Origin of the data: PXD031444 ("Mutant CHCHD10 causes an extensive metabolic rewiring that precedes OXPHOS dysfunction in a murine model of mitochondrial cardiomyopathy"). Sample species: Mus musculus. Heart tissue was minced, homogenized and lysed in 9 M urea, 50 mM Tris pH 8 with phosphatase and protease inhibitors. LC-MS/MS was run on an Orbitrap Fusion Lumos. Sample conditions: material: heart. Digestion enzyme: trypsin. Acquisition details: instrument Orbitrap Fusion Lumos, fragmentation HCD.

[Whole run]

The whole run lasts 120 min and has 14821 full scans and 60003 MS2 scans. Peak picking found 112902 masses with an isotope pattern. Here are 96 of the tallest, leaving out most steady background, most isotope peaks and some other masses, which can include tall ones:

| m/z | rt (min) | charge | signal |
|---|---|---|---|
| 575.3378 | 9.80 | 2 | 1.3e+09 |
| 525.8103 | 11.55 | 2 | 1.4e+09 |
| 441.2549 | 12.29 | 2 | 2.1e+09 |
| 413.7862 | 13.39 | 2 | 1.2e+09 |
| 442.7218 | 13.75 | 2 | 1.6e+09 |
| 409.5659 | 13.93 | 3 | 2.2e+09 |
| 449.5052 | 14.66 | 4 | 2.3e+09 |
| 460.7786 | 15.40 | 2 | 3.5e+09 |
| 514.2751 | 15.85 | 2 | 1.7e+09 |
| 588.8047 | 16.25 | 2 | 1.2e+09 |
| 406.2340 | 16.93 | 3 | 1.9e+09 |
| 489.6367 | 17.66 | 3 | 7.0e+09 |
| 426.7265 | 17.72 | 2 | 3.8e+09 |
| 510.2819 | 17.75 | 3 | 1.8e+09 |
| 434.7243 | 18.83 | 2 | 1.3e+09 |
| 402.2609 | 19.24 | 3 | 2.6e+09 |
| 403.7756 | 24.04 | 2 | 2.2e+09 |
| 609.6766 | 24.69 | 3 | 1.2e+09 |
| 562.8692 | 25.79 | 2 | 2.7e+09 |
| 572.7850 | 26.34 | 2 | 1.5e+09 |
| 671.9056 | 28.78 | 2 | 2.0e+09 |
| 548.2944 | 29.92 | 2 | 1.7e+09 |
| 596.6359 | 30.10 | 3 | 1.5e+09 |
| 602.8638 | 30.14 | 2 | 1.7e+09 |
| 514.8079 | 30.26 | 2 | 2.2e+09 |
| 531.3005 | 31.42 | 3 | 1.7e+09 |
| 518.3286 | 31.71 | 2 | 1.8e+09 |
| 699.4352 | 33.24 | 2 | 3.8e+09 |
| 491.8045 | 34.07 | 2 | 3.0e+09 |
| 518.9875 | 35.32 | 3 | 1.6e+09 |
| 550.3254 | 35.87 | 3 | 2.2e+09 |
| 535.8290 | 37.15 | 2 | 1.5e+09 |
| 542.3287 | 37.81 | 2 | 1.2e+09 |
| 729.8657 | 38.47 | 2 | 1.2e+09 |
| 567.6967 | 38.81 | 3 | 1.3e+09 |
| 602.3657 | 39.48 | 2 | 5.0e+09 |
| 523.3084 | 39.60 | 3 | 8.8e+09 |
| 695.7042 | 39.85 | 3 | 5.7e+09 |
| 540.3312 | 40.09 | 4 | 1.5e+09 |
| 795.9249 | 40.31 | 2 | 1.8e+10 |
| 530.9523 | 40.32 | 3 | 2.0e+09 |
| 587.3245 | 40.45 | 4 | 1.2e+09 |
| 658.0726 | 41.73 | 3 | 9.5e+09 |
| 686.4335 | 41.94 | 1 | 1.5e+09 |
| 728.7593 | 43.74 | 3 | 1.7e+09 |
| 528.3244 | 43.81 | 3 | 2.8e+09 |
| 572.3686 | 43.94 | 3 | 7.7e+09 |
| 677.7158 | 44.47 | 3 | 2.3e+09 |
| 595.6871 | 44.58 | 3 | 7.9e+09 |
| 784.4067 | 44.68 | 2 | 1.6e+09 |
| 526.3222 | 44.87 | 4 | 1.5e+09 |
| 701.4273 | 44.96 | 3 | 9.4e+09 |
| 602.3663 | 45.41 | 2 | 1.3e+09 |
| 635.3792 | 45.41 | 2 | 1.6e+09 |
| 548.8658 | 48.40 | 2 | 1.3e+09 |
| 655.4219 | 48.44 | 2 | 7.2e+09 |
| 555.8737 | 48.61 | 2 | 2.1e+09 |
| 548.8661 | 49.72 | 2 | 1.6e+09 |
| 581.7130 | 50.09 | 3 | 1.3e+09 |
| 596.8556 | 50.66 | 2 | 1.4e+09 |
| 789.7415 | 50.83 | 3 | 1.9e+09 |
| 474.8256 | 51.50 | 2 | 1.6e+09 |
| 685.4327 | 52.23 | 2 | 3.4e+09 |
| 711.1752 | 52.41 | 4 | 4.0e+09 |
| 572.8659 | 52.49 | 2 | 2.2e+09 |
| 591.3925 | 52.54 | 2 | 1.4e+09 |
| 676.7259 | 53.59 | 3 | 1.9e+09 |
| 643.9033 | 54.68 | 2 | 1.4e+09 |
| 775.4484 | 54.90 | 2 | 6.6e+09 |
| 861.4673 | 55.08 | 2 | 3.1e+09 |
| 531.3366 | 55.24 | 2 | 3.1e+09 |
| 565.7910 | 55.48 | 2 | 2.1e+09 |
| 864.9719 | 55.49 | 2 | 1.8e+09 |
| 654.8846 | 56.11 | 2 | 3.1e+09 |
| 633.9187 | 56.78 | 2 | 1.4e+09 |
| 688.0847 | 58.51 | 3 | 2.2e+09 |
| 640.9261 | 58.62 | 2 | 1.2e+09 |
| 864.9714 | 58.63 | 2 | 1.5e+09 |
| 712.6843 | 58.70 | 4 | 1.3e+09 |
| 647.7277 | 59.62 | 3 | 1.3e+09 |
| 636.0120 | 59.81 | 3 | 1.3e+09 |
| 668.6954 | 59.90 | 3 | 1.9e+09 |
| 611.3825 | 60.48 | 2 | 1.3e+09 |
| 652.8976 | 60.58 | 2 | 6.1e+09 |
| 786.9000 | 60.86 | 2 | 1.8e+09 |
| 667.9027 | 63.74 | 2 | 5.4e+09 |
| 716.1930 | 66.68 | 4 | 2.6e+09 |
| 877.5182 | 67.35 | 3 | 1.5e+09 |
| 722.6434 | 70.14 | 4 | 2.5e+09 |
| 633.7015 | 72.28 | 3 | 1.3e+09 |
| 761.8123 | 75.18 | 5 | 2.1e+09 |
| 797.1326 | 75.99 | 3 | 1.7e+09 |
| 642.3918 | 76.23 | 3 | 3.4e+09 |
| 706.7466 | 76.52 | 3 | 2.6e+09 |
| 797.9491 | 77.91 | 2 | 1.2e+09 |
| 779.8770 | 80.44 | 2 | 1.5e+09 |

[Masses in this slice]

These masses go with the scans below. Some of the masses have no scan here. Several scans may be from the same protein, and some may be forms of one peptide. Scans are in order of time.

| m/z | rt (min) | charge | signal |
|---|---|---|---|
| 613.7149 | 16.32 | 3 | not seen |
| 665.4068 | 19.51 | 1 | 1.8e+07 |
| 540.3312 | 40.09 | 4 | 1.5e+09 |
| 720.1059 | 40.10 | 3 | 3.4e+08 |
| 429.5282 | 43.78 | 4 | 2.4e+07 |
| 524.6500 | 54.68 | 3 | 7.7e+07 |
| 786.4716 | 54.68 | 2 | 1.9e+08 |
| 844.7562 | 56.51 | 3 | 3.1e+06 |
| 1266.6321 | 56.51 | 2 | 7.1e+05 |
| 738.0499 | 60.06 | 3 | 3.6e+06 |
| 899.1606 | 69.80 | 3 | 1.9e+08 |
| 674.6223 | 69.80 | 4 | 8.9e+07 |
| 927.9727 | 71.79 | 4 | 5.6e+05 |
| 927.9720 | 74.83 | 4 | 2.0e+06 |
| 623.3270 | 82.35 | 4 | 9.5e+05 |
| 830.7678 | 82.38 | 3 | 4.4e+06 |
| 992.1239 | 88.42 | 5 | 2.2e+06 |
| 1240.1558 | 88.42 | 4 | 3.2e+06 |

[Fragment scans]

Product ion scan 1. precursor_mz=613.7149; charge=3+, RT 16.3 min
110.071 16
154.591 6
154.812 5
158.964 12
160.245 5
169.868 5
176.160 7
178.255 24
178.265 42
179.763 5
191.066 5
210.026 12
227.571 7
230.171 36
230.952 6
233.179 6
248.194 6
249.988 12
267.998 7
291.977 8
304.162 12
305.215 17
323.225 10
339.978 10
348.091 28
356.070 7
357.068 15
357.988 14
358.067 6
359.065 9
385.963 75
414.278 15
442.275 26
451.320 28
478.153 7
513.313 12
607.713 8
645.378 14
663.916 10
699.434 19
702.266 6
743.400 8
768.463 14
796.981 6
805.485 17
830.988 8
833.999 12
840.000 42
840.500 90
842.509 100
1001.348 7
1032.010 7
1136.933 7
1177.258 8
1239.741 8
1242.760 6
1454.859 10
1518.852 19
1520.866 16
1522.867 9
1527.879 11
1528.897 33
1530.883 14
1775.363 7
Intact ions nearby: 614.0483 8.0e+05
Top hit: (tmtpro)-HATENK(tmtpro)VK(tmtpro) [strong, 95%]
Protein: Myosin-6 (Myh6, Q02566) (or a close relative)
Annotation:
y1 451.320
y6(2+) 663.916
y7(2+) 699.434
b1 442.275
b2 513.313
b4 743.400
b6(2+) 645.378
a1 414.278
prec-H2O(3+) 607.713
H immonium 110.071
intact tag 305.215

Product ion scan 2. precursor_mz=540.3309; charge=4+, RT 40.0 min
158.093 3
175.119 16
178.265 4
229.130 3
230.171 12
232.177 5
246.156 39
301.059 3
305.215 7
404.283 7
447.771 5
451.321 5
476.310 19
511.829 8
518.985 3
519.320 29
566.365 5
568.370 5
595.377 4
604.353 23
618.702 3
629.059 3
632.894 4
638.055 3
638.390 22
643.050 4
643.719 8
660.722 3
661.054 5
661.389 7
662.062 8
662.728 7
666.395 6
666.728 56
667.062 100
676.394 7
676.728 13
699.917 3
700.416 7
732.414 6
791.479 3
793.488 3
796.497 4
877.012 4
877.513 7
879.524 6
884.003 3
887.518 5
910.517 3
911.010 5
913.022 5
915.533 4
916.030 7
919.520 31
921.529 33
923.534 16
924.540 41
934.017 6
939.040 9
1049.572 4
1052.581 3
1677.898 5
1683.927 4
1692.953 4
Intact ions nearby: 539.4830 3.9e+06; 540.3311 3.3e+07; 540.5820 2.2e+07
Top hit: (tmtpro)-VK(tmtpro)DALEK(tmtpro)SEAR [very strong, 99%]
Protein: Myosin-6 (Myh6, Q02566) (or a close relative)
Annotation:
y1 175.119
y2 246.156
y5(2+) 447.771
y8(2+) 604.353
b1 404.283
b3(2+) 476.310
b4(2+) 511.829
b5(2+) 568.370
b6(2+) 632.894
b7(3+) 566.365
b8(3+) 595.377
b9(3+) 638.390
b10(3+) 662.062
y1-NH3 158.093
y2-NH3 229.130
y5-NH3 877.513
intact tag 305.215

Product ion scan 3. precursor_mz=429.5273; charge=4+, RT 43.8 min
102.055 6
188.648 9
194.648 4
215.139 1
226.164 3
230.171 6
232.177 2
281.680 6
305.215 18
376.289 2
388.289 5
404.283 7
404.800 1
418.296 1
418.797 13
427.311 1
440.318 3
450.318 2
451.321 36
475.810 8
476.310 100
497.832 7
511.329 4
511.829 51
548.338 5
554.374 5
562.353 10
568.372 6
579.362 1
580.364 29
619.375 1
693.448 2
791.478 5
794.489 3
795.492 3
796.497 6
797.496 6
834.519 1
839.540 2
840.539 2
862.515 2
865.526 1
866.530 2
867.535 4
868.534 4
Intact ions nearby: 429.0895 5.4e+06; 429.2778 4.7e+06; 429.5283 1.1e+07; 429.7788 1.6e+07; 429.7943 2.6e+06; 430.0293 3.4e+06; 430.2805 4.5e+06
Relative to scan 2, the neutral mass is about 443.21 Da lighter. Recurring here: scan 2's b1, b3(2+), b4(2+) and b5(2+). Moved by the same mass, divided by the ion's charge: that scan's y5(2+) to 226.164 (y1(2+) here).
Top hit: (tmtpro)-VK(tmtpro)DALEK(tmtpro) [very strong, 99%]
Protein: Myosin-6 (Myh6, Q02566) (or a close relative)
Annotation:
y1 451.321
y1(2+) 226.164
y2 580.364
y3 693.448
b1 404.283
b2(2+) 418.797
b3(2+) 476.310
b4(2+) 511.829
b5(2+) 568.372
y2-H2O 562.353
y2-H2O(2+) 281.680
a1 376.289
int(K(tmtpro)D) 548.338
int(K(tmtpro)DA) 619.375
E immonium 102.055
intact tag 305.215

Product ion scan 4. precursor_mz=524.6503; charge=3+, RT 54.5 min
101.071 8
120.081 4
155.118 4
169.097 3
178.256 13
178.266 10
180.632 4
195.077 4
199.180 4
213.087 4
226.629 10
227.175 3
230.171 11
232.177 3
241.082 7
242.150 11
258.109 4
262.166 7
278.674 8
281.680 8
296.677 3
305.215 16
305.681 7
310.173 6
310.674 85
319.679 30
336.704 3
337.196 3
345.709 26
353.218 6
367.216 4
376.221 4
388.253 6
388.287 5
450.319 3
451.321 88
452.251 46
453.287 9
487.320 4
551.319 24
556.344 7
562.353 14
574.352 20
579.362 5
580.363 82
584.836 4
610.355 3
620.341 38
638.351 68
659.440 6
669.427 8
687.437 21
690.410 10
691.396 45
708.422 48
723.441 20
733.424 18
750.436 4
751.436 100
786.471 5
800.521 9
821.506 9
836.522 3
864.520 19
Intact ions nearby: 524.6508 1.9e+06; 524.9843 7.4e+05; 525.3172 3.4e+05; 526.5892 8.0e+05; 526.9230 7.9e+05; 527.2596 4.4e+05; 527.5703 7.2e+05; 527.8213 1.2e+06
Top hit: (tmtpro)-M(ox)VSLLQEK(tmtpro) [very strong, 99%]
Protein: Myosin-6 (Myh6, Q02566) (or a close relative)
Annotation:
y1 451.321
y2 580.363
y3 708.422
y4 821.506
b1 452.251
b2 551.319
b3 638.351
b4 751.436
b5 864.520
y2-H2O 562.353
y2-H2O(2+) 281.680
y3-H2O 690.410
y3-NH3 691.396
y3-H2O(2+) 345.709
b2-CH4SO 487.320
b3-CH4SO 574.352
b3-H2O 620.341
b4-CH4SO 687.437
b4-H2O 733.424
b5-CH4SO 800.521
a3 610.355
a4 723.441
a5 836.522
prec(2+) 786.471
int(LL-CO) 199.180
int(LL) 227.175
int(LQ) 242.150
int(QE) 258.109
Q immonium 101.071
intact tag 305.215

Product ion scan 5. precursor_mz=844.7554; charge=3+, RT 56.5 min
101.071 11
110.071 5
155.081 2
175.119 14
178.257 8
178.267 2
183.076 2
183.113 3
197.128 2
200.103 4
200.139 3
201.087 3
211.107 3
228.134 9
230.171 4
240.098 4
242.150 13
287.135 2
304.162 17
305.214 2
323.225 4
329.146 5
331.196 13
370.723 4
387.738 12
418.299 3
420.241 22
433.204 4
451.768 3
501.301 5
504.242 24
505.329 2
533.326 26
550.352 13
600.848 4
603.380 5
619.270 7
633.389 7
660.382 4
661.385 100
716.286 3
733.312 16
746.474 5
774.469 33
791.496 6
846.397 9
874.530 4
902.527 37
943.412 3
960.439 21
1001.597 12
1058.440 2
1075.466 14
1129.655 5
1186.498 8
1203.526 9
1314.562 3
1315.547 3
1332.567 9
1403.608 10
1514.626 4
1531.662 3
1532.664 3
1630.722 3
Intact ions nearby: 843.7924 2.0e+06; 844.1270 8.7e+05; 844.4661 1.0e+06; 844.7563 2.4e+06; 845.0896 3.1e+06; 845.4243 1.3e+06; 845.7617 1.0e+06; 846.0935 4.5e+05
Top hit: (tmtpro)-DLQLQVQAEQDNLNDAEER [very strong, 99%]
Protein: Myosin-6 (Myh6, Q02566)
Annotation:
y1 175.119
y2 304.162
y3 433.204
y4 504.242
y5 619.270
y6 733.312
y7 846.397
y8 960.439
y9 1075.466
y10 1203.526
y11 1332.567
y12 1403.608
y13 1531.662
y14 1630.722
b1 420.241
b2 533.326
b3 661.385
b4 774.469
b5 902.527
b6 1001.597
b7 1129.655
y2-NH3 287.135
y6-NH3 716.286
y8-NH3 943.412
y9-NH3 1058.440
y10-NH3 1186.498
y11-H2O 1314.562
y11-NH3 1315.547
y13-NH3 1514.626
a2 505.329
a3 633.389
a4 746.474
a5 874.530
int(AE-H2O) 183.076
int(QA) 200.103
int(QV-CO) 200.139
int(AE) 201.087
int(QV) 228.134
int(LQ) 242.150
int(QAE) 329.146
Q immonium 101.071
intact tag 305.214
y13+i 1532.664

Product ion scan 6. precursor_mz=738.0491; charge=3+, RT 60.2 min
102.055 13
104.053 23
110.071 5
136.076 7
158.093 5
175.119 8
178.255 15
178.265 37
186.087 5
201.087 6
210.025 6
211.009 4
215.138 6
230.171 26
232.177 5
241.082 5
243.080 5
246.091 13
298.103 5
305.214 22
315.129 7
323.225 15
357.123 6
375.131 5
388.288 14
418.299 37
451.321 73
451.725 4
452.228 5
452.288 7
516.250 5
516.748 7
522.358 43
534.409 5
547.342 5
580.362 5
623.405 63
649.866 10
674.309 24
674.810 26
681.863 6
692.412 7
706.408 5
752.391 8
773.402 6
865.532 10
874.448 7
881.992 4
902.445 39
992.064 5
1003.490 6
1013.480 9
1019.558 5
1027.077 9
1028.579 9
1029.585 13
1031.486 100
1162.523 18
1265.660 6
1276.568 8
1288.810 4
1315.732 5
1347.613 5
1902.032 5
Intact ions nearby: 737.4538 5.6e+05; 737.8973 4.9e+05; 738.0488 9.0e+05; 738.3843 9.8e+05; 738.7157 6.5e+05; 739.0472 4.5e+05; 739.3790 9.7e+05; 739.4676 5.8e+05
Top hit: (tmtpro)-LED(-h2o)EEEMNAELTAK(tmtpro) [weak, 55%] / (tmtpro)-LEDE(-h2o)EEMNAELTAK(tmtpro) [very weak, 30%]
The doubt is over which residue is modified.
Protein: Myosin-6 (Myh6, Q02566) (or a close relative)
Annotation (top candidate):
y1 451.321
y2 522.358
y3 623.405
y5 865.532
b1 418.299
b2 547.342
b4 773.402
b5 902.445
b6 1031.486
b7 1162.523
b8 1276.568
b9 1347.613
b6-H2O 1013.480
a5 874.448
a6 1003.490
int(NA-CO) 158.093
int(NA) 186.087
int(AE) 201.087
int(LT) 215.138
int(MN) 246.091
int(NAE) 315.129
int(EMN-H2O) 357.123
int(EMN) 375.131
E immonium 102.055
M immonium 104.053
intact tag 305.214

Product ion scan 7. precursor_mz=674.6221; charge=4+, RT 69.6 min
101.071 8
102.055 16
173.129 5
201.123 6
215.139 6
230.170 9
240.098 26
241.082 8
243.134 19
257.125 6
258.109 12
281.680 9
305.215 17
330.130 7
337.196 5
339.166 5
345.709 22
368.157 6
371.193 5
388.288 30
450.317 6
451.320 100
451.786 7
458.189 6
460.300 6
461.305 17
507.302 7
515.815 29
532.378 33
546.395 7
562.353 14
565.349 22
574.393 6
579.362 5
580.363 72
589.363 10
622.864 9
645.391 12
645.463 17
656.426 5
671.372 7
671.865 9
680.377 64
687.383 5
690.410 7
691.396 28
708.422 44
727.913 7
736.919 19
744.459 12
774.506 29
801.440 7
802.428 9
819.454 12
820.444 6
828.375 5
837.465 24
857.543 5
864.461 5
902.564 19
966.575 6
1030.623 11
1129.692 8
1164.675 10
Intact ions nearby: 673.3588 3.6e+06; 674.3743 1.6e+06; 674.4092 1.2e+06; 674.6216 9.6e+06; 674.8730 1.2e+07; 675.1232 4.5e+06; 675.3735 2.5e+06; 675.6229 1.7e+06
Top hit: VK(tmtpro)LEQQVDDLEGSLEQEK(tmtpro) [very strong, 99%]
Protein: Myosin-6 (Myh6, Q02566) (or a close relative)
Annotation:
y1 451.320
y2 580.363
y3 708.422
y4 837.465
b2 532.378
b3 645.463
b4 774.506
b5 902.564
b5(2+) 451.786
b6 1030.623
b6(2+) 515.815
b7 1129.692
b7(2+) 565.349
b8(2+) 622.864
b9(2+) 680.377
b10(2+) 736.919
b11(2+) 801.440
y2-H2O 562.353
y2-H2O(2+) 281.680
y3-H2O 690.410
y3-NH3 691.396
y3-H2O(2+) 345.709
y4-H2O 819.454
y4-NH3 820.444
b6-NH3(2+) 507.302
b9-H2O(2+) 671.372
b9-NH3(2+) 671.865
b10-H2O(2+) 727.913
b13-H2O(2+) 864.461
int(SL-CO) 173.129
int(SL) 201.123
int(LE-CO) 215.139
int(EQ-H2O) 240.098
int(LE) 243.134
int(QQ) 257.125
int(EQ) 258.109
int(VDD) 330.130
int(LEQ) 371.193
int(QVDD) 458.189
int(K(tmtpro)L) 546.395
Q immonium 101.071
E immonium 102.055
intact tag 305.215

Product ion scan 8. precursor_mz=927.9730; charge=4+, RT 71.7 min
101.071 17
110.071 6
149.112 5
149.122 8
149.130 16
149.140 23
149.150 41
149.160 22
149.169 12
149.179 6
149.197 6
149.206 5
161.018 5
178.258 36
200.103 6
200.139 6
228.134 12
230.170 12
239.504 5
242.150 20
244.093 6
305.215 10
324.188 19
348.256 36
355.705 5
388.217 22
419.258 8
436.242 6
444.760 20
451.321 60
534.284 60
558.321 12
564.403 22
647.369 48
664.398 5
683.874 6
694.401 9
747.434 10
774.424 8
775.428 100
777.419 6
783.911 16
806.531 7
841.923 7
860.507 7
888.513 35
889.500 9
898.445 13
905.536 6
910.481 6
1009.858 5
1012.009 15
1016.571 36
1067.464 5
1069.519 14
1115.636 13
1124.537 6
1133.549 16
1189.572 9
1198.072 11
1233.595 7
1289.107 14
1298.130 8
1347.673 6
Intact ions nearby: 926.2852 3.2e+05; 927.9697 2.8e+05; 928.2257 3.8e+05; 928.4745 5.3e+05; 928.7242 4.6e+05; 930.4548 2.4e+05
Top hit: (tmtpro)-NDLQLQVQAEQDNLNDAEERC(cam)DQ(deam)LIK(tmtpro) [strong, 95%]
Protein: Myosin-6 (Myh6, Q02566)
Annotation:
y1 451.321
y2 564.403
y4 806.531
y8(2+) 683.874
y10(2+) 783.911
y12(2+) 898.445
y14(2+) 1012.009
y15(2+) 1069.519
y16(2+) 1133.549
y17(2+) 1198.072
y18(2+) 1233.595
b1 419.258
b2 534.284
b3 647.369
b4 775.428
b5 888.513
b6 1016.571
b7 1115.636
y16-H2O(2+) 1124.537
y19-NH3(2+) 1289.107
a4 747.434
int(QA) 200.103
int(QV-CO) 200.139
int(QV) 228.134
int(LQ) 242.150
int(QD) 244.093
Q immonium 101.071
intact tag 305.215

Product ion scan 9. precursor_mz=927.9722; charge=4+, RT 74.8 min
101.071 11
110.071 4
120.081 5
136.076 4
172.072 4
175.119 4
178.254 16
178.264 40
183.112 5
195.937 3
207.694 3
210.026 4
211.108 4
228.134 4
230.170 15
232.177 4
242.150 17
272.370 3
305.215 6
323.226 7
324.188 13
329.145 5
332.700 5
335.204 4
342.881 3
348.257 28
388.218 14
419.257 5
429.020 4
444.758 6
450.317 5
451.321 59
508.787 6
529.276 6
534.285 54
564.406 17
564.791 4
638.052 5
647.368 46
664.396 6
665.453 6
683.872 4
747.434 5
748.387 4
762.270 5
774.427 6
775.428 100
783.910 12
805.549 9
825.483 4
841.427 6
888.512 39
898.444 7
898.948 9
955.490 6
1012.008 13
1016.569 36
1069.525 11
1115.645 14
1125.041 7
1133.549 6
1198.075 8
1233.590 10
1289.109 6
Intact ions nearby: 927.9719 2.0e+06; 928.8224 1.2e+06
The same precursor as scan 8, but 3 min later. Recurring here: that scan's y8(2+), y10(2+), y12(2+), y14(2+), y15(2+), y16(2+), y17(2+) and y18(2+).
Top hit: (tmtpro)-NDLQLQVQAEQDNLNDAEERC(cam)DQ(deam)LIK(tmtpro) [moderate, 70%]
Protein: Myosin-6 (Myh6, Q02566), if the peptide is right
Annotation:
y1 451.321
y2 564.406
y8(2+) 683.872
y9(2+) 748.387
y10(2+) 783.910
y11(2+) 841.427
y12(2+) 898.444
y14(2+) 1012.008
y15(2+) 1069.525
y16(2+) 1133.549
y17(2+) 1198.075
y18(2+) 1233.590
b1 419.257
b2 534.285
b3 647.368
b4 775.428
b5 888.512
b6 1016.569
b7 1115.645
y16-NH3(2+) 1125.041
y19-NH3(2+) 1289.109
a4 747.434
int(QV) 228.134
int(LQ) 242.150
int(QAE) 329.145
Q immonium 101.071
intact tag 305.215
y12(2+)+i 898.948

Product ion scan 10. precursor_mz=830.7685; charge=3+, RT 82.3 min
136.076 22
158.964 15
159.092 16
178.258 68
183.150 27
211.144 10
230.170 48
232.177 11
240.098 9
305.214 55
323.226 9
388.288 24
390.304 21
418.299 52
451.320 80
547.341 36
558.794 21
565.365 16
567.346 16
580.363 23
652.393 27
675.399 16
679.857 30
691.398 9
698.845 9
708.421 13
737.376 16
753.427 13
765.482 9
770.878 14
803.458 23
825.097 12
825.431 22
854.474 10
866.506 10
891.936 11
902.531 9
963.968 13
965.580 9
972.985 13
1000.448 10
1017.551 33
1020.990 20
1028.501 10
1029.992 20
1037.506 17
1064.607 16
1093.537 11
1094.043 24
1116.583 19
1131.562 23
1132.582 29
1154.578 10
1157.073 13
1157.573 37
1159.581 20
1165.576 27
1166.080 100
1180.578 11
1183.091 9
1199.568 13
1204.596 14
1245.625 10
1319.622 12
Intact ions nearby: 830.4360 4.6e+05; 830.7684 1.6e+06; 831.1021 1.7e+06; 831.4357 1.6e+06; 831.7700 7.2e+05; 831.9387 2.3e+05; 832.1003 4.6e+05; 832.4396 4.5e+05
Compared with scan 7, this peptide measures about 205.18 Da lighter. Recurring here: that scan's y1, y2 and y3.
Top hit: (tmtpro)-LEQQVDDLEGSLEQEK(tmtpro) plus a sodium ion in place of a proton (+21.982 Da), site not determined [strong, 90%]
Protein: Myosin-6 (Myh6, Q02566) (or a close relative)
Annotation:
y1 451.320
y2 580.363
y3 708.421
y7 1116.583
y7(2+) 558.794
y8 1245.625
y9(2+) 679.857
y10(2+) 737.376
b1 418.299
b2 547.341
b3 675.399
b4 803.458
b5 902.531
b6 1017.551
b7 1132.582
y3-NH3 691.398
y14-NH3(2+) 963.968
a1 390.304
prec-NH3(3+) 825.097
intact tag 305.214
prec-NH3(3+)+i 825.431

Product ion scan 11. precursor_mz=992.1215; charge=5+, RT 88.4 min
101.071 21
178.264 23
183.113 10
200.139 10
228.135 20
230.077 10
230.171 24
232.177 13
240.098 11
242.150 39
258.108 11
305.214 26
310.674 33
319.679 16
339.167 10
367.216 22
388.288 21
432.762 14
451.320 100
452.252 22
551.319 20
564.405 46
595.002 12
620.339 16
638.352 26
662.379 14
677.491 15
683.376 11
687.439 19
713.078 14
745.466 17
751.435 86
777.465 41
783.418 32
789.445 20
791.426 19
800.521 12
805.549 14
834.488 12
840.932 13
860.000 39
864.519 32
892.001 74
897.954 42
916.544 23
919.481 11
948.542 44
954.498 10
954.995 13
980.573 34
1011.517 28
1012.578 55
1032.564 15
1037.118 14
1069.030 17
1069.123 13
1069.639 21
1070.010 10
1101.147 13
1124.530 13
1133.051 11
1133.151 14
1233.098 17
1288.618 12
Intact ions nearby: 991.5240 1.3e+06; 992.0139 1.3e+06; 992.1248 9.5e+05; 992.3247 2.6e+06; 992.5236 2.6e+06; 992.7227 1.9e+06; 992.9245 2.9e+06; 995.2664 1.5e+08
Against scan 4, this peptide measures about 3384.64 Da heavier. The peaks in common include that scan's b1, b2, b3, b4, b5 and y1.
Top hit: (tmtpro)-M(ox)VSLLQEK(tmtpro)NDLQLQVQAEQDNLNDAEERC(cam)DQLIK(tmtpro) [very strong, 99%]
Protein: Myosin-6 (Myh6, Q02566)
Annotation:
y1 451.320
y2 564.405
y3 677.491
y4 805.549
y8(2+) 683.376
y10(2+) 783.418
y11(2+) 840.932
y12(2+) 897.954
y13(2+) 954.498
y14(2+) 1011.517
y15(2+) 1069.030
y16(2+) 1133.051
y18(2+) 1233.098
b1 452.252
b2 551.319
b3 638.352
b4 751.435
b5 864.519
b8(2+) 777.465
b9(2+) 834.488
b10(2+) 892.001
b11(2+) 948.542
b12(2+) 1012.578
b13(2+) 1069.123
b14(2+) 1133.151
y19-NH3(2+) 1288.618
b3-H2O 620.339
b4-CH4SO 687.439
b5-CH4SO 800.521
int(QV-CO) 200.139
int(QV) 228.135
int(ND) 230.077
int(QE-H2O) 240.098
int(LQ) 242.150
int(QE) 258.108
int(K(tmtpro)ND) 662.379
int(EK(tmtpro)ND) 791.426
Q immonium 101.071
intact tag 305.214
y13(2+)+i 954.995

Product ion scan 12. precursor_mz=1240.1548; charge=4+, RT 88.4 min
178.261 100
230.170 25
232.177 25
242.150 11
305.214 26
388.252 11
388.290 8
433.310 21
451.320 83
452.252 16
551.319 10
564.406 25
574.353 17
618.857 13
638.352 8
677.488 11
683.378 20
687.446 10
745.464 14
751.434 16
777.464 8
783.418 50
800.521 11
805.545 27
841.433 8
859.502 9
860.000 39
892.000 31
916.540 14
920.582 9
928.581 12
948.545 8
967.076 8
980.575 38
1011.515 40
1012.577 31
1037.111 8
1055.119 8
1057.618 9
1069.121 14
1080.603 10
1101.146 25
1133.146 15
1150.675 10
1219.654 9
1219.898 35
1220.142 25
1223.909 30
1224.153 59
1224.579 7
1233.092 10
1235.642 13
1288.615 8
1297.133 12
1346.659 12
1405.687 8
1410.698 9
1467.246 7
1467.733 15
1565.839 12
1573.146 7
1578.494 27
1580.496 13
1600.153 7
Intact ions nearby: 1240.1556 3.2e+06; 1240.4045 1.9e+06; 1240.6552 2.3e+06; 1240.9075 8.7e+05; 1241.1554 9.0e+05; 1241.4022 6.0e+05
Top hit: (tmtpro)-M(ox)VSLLQEK(tmtpro)NDLQLQVQAEQDNLNDAEERC(cam)DQLIK(tmtpro) with an M+1 precursor [very strong, 99%]
Protein: Myosin-6 (Myh6, Q02566)
Annotation:
y1 451.320
y2 564.406
y3 677.488
y4 805.545
y5 920.582
y6 1080.603
y7(2+) 618.857
y8(2+) 683.378
y10 1565.839
y10(2+) 783.418
y14(2+) 1011.515
y18(2+) 1233.092
y19(2+) 1297.133
y20(2+) 1346.659
y21(2+) 1410.698
y22(2+) 1467.246
b1 452.252
b2 551.319
b3 638.352
b4 751.434
b8(2+) 777.464
b10(2+) 892.000
b11(2+) 948.545
b12(2+) 1012.577
b13(2+) 1069.121
b14(2+) 1133.146
y1-H2O 433.310
y18-NH3(2+) 1224.579
y19-NH3(2+) 1288.615
b3-CH4SO 574.353
b5-CH4SO 800.521
b6-CH4SO 928.581
b7-CH4SO 1057.618
prec-CH4SO(4+) 1223.909
prec-NH3(4+) 1235.642
int(LQ) 242.150
intact tag 305.214
prec-CH4SO(4+)+i 1224.153

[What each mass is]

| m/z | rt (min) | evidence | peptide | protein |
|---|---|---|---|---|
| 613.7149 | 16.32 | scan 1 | (tmtpro)-HATENK(tmtpro)VK(tmtpro) | Myh6 (or a close relative) |
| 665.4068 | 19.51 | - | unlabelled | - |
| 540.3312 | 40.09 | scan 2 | (tmtpro)-VK(tmtpro)DALEK(tmtpro)SEAR | Myh6 (or a close relative) |
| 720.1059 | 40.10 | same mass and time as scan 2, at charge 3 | (tmtpro)-VK(tmtpro)DALEK(tmtpro)SEAR | Myh6 (or a close relative) |
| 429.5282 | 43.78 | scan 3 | (tmtpro)-VK(tmtpro)DALEK(tmtpro) | Myh6 (or a close relative) |
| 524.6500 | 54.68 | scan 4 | (tmtpro)-M(ox)VSLLQEK(tmtpro) | Myh6 (or a close relative) |
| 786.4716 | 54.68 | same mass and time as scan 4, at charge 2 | (tmtpro)-M(ox)VSLLQEK(tmtpro) | Myh6 (or a close relative) |
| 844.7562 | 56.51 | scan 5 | (tmtpro)-DLQLQVQAEQDNLNDAEER | Myh6 |
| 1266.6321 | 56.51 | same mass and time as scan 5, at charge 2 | (tmtpro)-DLQLQVQAEQDNLNDAEER | Myh6 |
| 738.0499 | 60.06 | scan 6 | (tmtpro)-LED(-h2o)EEEMNAELTAK(tmtpro) (site uncertain) | Myh6 (or a close relative) |
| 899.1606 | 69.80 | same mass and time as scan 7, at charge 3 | VK(tmtpro)LEQQVDDLEGSLEQEK(tmtpro) | Myh6 (or a close relative) |
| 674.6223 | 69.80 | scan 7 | VK(tmtpro)LEQQVDDLEGSLEQEK(tmtpro) | Myh6 (or a close relative) |
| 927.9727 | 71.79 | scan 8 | (tmtpro)-NDLQLQVQAEQDNLNDAEERC(cam)DQ(deam)LIK(tmtpro) | Myh6 |
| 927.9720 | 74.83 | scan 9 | (tmtpro)-NDLQLQVQAEQDNLNDAEERC(cam)DQ(deam)LIK(tmtpro) (uncertain) | Myh6, if the peptide is right |
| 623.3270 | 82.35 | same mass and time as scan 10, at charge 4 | (tmtpro)-LEQQVDDLEGSLEQEK(tmtpro) with a sodium ion in place of a proton (+21.982 Da) (unlocalised) | Myh6 (or a close relative) |
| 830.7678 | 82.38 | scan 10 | (tmtpro)-LEQQVDDLEGSLEQEK(tmtpro) + a sodium ion in place of a proton (+21.982 Da) (site open) | Myh6 (or a close relative) |
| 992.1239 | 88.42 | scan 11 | (tmtpro)-M(ox)VSLLQEK(tmtpro)NDLQLQVQAEQDNLNDAEERC(cam)DQLIK(tmtpro) | Myh6 |
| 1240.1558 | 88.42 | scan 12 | (tmtpro)-M(ox)VSLLQEK(tmtpro)NDLQLQVQAEQDNLNDAEERC(cam)DQLIK(tmtpro) with an M+1 precursor | Myh6 |

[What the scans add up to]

- Scans 1, 2, 3, 4, 5, 6, 7, 8, 10, 11 and 12: 10 peptides of Myosin-6 (Myh6, Q02566). These scans cover residues 861-871, 879-912, 928-941, 971-978 and 1027-1044 of its 1938 residues. 7 of the peptides could also come from a close relative. Scan 9 may belong here too.